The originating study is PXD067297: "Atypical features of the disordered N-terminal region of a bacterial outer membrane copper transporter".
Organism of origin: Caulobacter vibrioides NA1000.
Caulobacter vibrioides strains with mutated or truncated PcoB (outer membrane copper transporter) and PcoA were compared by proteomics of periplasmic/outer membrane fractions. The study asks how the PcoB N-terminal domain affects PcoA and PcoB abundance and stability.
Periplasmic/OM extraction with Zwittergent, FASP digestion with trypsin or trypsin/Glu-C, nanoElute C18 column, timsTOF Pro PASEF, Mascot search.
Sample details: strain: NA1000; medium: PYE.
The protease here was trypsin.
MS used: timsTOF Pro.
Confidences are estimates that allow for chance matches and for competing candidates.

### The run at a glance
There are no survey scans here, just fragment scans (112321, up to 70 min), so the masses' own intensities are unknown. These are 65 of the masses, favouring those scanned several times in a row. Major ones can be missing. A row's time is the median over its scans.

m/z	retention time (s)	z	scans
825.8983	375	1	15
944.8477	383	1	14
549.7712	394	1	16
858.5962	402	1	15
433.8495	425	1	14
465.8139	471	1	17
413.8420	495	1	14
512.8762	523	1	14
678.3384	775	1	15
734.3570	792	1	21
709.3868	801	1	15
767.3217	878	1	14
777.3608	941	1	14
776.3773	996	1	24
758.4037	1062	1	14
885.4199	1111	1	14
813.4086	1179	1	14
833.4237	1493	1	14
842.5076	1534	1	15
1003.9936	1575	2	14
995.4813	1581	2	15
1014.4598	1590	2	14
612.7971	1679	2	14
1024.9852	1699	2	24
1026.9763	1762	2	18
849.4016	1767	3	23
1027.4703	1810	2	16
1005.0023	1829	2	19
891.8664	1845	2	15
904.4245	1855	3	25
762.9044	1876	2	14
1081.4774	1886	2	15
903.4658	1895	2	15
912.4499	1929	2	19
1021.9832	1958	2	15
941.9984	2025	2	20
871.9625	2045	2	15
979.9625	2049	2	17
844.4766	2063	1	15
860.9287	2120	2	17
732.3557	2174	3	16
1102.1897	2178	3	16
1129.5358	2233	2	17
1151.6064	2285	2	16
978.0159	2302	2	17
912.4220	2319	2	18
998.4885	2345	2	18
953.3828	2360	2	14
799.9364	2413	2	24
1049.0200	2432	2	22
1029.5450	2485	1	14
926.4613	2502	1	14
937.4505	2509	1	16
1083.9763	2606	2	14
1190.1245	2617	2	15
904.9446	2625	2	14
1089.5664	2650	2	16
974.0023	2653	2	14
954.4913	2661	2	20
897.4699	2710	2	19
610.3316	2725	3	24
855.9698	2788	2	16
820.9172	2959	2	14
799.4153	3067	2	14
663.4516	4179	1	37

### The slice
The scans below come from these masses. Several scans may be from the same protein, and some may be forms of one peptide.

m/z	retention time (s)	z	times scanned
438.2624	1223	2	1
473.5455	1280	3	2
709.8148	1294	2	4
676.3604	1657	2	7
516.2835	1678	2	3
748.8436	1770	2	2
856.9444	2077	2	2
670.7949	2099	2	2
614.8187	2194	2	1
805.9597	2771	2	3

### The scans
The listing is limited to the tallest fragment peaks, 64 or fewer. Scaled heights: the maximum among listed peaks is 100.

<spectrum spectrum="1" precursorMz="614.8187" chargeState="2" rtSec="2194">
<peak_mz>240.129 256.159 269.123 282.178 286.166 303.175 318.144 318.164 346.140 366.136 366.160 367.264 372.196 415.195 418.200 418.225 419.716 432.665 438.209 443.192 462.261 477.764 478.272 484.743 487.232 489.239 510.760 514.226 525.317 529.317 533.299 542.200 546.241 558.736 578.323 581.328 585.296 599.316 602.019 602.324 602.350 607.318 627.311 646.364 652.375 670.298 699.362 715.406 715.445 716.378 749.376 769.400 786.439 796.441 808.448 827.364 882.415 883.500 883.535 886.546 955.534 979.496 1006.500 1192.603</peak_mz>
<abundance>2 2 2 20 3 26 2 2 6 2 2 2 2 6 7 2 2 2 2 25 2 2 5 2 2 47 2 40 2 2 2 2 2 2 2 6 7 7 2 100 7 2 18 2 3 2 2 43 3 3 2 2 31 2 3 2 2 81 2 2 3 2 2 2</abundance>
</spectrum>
Ranked matches: {"(-17.03)-QYAPAIIADQR": "99%"}
Matched peaks: 602.324 is y5, 883.500 is y8, 489.239 is y4, 715.406 is y6, 514.226 is b5, 786.439 is y7, 303.175 is y2, 443.192 is b4, 282.178 is int PAI, 627.311 is b6, 599.316 is a6, 418.200 is y3, 585.296 is y5-NH3, 415.195 is a4, 346.140 is b3, 581.328 is int PAIIAD, 477.764 is y9 2+, 318.144 is a3

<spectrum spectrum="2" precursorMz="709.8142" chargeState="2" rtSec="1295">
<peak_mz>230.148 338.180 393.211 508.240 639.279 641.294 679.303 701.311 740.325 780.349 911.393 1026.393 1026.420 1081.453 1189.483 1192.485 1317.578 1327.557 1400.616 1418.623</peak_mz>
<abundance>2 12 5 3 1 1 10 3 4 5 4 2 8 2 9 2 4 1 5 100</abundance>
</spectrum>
Ranked matches: {"TKYDMTPEDYR": "99%"}
Matched peaks: 1418.623 is parent, 338.180 is y2, 679.303 is y5, 1189.483 is y9, 1026.420 is y8, 780.349 is y6, 393.211 is b3, 740.325 is b6, 911.393 is y7, 1317.578 is y10, 701.311 is parent-NH3 2+, 508.240 is b4, 1081.453 is b9, 230.148 is b2, 639.279 is b5

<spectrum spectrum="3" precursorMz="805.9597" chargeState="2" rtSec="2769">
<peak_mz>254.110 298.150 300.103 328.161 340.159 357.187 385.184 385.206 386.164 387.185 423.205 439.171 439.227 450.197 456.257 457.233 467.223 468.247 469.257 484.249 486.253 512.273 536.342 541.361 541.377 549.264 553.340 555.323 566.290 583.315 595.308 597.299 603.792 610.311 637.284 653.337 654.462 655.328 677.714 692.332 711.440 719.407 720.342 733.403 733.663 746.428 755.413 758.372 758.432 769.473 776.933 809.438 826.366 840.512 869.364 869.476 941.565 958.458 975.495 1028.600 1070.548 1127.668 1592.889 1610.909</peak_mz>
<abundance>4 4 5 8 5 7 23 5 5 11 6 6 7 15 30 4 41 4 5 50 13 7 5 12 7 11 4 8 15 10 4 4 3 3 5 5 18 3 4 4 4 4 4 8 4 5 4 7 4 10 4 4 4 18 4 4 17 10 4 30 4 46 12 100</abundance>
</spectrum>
Ranked matches: {"VGNNVVSTADLPALIK": "99%"}
Matched peaks: 1610.909 is parent, 484.249 is b5, 1127.668 is y11, 467.223 is b5-NH3, 1028.600 is y10, 456.257 is a5, 385.184 is b4, 840.512 is y8, 654.462 is y6, 941.565 is y9, 566.290 is b6-NH3, 583.315 is b6, 769.473 is y7, 328.161 is int NNV, 555.323 is y11-H2O 2+, 541.377 is y5, 357.187 is a4, 653.337 is b7-NH3, 719.407 is y14-NH3 2+, 1070.548 is b11, 254.110 is b3-NH3

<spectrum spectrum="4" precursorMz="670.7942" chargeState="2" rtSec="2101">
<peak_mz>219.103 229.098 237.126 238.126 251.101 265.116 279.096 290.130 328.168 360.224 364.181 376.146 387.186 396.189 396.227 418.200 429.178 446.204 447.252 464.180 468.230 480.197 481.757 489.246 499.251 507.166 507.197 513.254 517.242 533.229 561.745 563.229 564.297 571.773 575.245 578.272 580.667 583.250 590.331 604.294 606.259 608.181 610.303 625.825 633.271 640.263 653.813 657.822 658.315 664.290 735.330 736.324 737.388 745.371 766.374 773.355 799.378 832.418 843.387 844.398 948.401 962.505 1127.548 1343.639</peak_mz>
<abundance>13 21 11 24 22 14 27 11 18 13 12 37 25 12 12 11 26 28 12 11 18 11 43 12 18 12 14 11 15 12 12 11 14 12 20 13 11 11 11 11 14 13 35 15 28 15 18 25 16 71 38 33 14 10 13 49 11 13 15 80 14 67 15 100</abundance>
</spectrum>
Ranked matches: {"DYPMVAPNYAEA": "99%"}
Matched peaks: 664.290 is y6, 735.330 is y7, 376.146 is b3, 279.096 is b2, 251.101 is a2, 606.259 is b5, 948.401 is y9-NH3, 507.197 is b4, 290.130 is y3

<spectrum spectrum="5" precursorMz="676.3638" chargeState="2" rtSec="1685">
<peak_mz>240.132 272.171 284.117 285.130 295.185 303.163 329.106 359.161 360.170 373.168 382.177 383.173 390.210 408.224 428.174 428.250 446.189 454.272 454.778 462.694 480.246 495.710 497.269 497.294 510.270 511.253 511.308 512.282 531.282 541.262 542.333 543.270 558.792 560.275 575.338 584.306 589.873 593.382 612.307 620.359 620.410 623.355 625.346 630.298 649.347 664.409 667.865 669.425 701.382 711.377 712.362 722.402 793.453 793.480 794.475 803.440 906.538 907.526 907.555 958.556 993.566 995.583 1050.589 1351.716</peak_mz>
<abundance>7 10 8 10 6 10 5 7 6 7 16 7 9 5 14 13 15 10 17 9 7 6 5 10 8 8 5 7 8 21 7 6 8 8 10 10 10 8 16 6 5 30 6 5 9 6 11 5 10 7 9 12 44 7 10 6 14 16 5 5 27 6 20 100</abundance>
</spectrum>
Ranked matches: {"DSVGSLAVIKPHE": "99%"}
Matched peaks: 793.453 is y7, 623.355 is y5, 993.566 is y9, 541.262 is b6-H2O, 1050.589 is y10, 612.307 is b7-H2O, 382.177 is y3, 446.189 is b5, 906.538 is y8, 428.174 is b5-H2O, 497.294 is y9 2+, 575.338 is y11 2+, 510.270 is y4, 711.377 is b8-H2O, 359.161 is b4, 630.298 is b7

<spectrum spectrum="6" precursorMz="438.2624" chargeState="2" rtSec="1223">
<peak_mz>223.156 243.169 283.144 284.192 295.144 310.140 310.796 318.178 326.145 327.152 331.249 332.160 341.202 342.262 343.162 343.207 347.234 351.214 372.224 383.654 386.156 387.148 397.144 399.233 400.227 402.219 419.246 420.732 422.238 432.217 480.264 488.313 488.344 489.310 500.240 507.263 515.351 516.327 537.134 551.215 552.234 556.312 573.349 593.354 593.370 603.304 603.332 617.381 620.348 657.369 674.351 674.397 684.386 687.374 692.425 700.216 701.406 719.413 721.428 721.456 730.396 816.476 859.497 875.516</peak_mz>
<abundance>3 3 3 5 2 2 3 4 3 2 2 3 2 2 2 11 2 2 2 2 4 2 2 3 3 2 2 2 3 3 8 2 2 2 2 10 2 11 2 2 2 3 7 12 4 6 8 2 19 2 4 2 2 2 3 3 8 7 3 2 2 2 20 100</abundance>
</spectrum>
Ranked matches: {"RVLFGQR": "98%"}
Matched peaks: 875.516 is parent, 620.348 is y5, 516.327 is b4, 507.263 is y4, 701.406 is b6, 719.413 is y6, 573.349 is b5, 318.178 is int LFG, 684.386 is b6-NH3

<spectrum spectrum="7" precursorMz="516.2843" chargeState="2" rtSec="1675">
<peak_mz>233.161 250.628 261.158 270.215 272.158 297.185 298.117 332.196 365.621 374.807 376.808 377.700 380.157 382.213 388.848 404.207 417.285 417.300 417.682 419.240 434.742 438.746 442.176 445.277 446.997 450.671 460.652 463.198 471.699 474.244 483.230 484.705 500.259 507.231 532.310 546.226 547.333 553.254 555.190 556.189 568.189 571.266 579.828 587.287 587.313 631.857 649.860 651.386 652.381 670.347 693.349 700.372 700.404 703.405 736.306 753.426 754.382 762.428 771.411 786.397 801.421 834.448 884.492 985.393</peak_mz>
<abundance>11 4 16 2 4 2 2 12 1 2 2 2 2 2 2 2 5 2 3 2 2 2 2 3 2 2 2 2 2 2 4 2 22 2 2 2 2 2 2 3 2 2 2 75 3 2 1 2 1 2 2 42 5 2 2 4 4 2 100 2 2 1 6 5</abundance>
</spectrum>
Ranked matches: {"FLAISPNNR": "99%"}
Matched peaks: 771.411 is y7, 587.287 is y5, 700.372 is y6, 500.259 is y4, 261.158 is b2, 332.196 is b3, 233.161 is a2, 884.492 is y8, 417.285 is a4, 272.158 is int AIS, 250.628 is y4 2+, 483.230 is y4-NH3, 754.382 is y7-NH3, 445.277 is b4, 532.310 is b5, 377.700 is y7-NH3 2+

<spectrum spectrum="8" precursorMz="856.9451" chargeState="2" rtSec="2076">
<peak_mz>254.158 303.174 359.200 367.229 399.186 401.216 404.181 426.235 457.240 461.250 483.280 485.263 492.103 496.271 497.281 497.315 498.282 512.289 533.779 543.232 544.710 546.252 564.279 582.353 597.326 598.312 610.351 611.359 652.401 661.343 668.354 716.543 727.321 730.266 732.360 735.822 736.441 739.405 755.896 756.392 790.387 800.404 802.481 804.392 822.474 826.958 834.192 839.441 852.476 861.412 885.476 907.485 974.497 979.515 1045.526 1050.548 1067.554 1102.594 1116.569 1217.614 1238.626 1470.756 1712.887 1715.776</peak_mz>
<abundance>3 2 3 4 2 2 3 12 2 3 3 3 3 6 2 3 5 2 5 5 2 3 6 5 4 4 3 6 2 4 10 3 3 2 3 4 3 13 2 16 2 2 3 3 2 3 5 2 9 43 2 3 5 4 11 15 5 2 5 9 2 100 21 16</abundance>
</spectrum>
Ranked matches: {"LEPGVTAALPAEYPER": "99%"}
Matched peaks: 1470.756 is y14, 861.412 is y7, 1712.887 is parent, 739.405 is b8, 426.235 is int PGVTA, 1045.526 is y9, 668.354 is b7, 1217.614 is y11, 852.476 is b9, 496.271 is b5, 564.279 is y4, 974.497 is y8, 1116.569 is y10, 597.326 is b6, 800.404 is y15 2+, 401.216 is y3

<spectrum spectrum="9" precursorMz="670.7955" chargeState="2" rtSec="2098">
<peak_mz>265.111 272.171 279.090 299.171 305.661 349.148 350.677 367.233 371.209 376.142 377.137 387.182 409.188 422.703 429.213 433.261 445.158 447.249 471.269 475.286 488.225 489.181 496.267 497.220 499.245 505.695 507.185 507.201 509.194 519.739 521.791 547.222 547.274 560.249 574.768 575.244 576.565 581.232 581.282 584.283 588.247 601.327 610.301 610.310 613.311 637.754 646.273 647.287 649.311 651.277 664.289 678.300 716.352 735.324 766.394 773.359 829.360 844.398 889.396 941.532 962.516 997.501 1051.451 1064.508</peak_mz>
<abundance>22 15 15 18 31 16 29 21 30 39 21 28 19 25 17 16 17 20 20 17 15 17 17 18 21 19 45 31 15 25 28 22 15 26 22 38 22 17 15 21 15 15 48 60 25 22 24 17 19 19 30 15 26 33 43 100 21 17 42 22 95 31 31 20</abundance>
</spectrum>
The same precursor as scan 4 and at about the same time. The peaks in common include scan 4's b4, y6 and y7.
Ranked matches: {"DYPMVAPNYAEA": "65%", "none of these": "35%"}
Matched peaks: 507.185 is b4, 735.324 is y7, 1051.451 is b9, 664.289 is y6, 646.273 is y6-H2O, 489.181 is b4-H2O, 588.247 is b5-H2O

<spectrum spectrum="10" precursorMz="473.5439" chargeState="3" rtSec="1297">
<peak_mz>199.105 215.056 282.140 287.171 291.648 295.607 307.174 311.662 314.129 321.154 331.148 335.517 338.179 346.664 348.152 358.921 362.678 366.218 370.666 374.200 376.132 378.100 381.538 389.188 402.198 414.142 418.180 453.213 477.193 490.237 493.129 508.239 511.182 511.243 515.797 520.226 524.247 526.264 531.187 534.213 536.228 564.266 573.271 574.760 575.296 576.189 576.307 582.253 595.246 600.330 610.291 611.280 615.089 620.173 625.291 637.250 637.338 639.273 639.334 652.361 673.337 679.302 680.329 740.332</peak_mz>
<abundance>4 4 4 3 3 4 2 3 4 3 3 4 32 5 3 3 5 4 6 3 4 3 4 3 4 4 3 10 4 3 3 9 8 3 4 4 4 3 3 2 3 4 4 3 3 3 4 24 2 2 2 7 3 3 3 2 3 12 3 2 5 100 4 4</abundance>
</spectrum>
Same neutral mass as scan 2, at another charge and at about the same time. The peaks in common include that scan's b4, b5, b6, y2 and y5.
Ranked matches: {"TKYDMTPEDYR": "99%"}
Matched peaks: 679.302 is y5, 338.179 is y2, 582.253 is y4, 639.273 is b5, 453.213 is y3, 508.239 is b4, 511.182 is int YDMT, 370.666 is b6 2+, 740.332 is b6, 199.105 is int TP, 490.237 is b4-H2O, 321.154 is y2-NH3, 331.148 is y5-H2O 2+, 595.246 is y9 2+

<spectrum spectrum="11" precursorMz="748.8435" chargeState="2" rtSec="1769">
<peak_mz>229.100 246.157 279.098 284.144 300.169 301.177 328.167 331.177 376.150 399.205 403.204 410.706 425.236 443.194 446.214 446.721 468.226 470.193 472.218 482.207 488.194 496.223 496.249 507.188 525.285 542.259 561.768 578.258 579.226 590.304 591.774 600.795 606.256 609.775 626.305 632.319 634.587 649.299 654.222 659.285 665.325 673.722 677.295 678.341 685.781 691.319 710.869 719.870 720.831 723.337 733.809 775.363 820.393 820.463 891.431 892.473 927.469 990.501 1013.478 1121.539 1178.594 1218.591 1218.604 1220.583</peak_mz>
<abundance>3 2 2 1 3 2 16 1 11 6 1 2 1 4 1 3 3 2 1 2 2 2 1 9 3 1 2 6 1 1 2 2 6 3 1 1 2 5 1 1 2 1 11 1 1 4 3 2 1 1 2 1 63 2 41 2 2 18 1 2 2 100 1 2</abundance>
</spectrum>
Against scan 4, this peptide measures about 156.10 Da heavier. The peaks in common include scan 4's b2, b3, b4 and b5. Moved by the same mass: scan 4's y6 to 820.393 (y7 here), y7 to 891.431 (y8 here).
Ranked matches: {"DYPMVAPNYAEAR": "99%"}
Matched peaks: 1218.591 is y11, 820.393 is y7, 891.431 is y8, 990.501 is y9, 328.167 is int PMV, 677.295 is b6, 376.150 is b3, 507.188 is b4, 606.256 is b5, 399.205 is int PMVA, 649.299 is a6, 691.319 is y12 2+, 229.100 is int PM, 410.706 is y7 2+, 600.795 is y11-H2O 2+, 279.098 is b2, 1121.539 is y10, 246.157 is y2, 659.285 is b6-H2O, 723.337 is y6, 446.214 is y8 2+

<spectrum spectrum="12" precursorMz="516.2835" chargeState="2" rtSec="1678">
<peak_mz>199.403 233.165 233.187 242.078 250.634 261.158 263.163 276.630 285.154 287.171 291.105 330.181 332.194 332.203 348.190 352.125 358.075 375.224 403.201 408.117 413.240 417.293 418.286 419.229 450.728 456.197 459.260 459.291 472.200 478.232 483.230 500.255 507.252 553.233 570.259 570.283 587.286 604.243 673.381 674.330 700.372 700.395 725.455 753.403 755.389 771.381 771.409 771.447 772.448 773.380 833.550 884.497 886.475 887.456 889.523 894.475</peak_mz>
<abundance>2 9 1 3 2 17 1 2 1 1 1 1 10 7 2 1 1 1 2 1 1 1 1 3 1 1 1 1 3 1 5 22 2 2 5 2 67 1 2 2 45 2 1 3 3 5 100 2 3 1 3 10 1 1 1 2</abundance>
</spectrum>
The same precursor as scan 7 and at about the same time. Shared peaks include scan 7's b2, b3, y4, y4 2+, y5, y6, y7 and y8.
Ranked matches: {"FLAISPNNR": "99%"}
Matched peaks: 771.409 is y7, 587.286 is y5, 700.372 is y6, 500.255 is y4, 261.158 is b2, 884.497 is y8, 332.194 is b3, 233.165 is a2, 483.230 is y4-NH3, 570.259 is y5-NH3, 753.403 is y7-H2O, 403.201 is y3, 250.634 is y4 2+

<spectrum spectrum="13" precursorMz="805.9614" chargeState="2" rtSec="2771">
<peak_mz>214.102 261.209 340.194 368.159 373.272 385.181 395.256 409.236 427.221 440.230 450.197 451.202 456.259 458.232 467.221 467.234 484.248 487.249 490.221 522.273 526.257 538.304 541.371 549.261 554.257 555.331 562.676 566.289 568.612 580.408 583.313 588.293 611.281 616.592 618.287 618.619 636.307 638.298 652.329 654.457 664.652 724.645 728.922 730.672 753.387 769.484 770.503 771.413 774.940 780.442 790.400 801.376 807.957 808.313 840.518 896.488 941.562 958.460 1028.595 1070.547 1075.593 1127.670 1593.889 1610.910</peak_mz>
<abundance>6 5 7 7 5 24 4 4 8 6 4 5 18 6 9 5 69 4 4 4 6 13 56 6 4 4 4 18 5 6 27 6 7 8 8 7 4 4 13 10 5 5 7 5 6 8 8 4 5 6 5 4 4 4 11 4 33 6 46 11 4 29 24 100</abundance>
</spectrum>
The same precursor as scan 3 and at about the same time. Shared peaks include scan 3's b11, y5, y6, y7, y8, y9, y10 and y11.
Ranked matches: {"VGNNVVSTADLPALIK": "99%"}
Matched peaks: 1610.910 is parent, 484.248 is b5, 541.371 is y5, 1028.595 is y10, 941.562 is y9, 1127.670 is y11, 583.313 is b6, 385.181 is b4, 456.259 is a5, 566.289 is b6-NH3, 652.329 is b7-H2O, 840.518 is y8, 1070.547 is b11, 654.457 is y6, 467.221 is b5-NH3, 769.484 is y7, 368.159 is b4-NH3, 753.387 is b8-H2O, 555.331 is y11-H2O 2+, 771.413 is b8

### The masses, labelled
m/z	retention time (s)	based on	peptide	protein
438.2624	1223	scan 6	RVLFGQR	Glutathione S-transferase (A0A0H3CAQ4)
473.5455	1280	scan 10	TKYDMTPEDYR	mucR2
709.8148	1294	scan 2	TKYDMTPEDYR	mucR2
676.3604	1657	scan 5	DSVGSLAVIKPHE	CC_3178
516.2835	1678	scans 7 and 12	FLAISPNNR	Glutathione S-transferase (A0A0H3CAQ4)
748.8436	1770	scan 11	DYPMVAPNYAEAR	mucR2
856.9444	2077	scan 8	LEPGVTAALPAEYPER	CC_3178
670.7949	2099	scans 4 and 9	DYPMVAPNYAEA	mucR2
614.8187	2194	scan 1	(-17.03)-QYAPAIIADQR	Glutathione S-transferase (A0A0H3CAQ4)
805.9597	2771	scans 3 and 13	VGNNVVSTADLPALIK	mucR2

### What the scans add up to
- Scans 1, 6, 7 and 12: 3 peptides of Glutathione S-transferase (CCNA_02516, A0A0H3CAQ4). These scans cover residues 46-54, 122-132 and 233-239 of its 241 residues.
- Scans 2, 3, 4, 10, 11 and 13: 4 peptides of ROS/MUCR transcriptional regulator MucR2 (mucR2, A0A0H3C684). These scans cover residues 19-34, 88-98 and 106-118 of its 139 residues. Scan 9 may belong here too.
- Scans 5 and 8: 2 peptides of Pirin-like protein CC_3178 (CC_3178, P58114). These scans cover residues 77-89 and 181-196 of its 288 residues.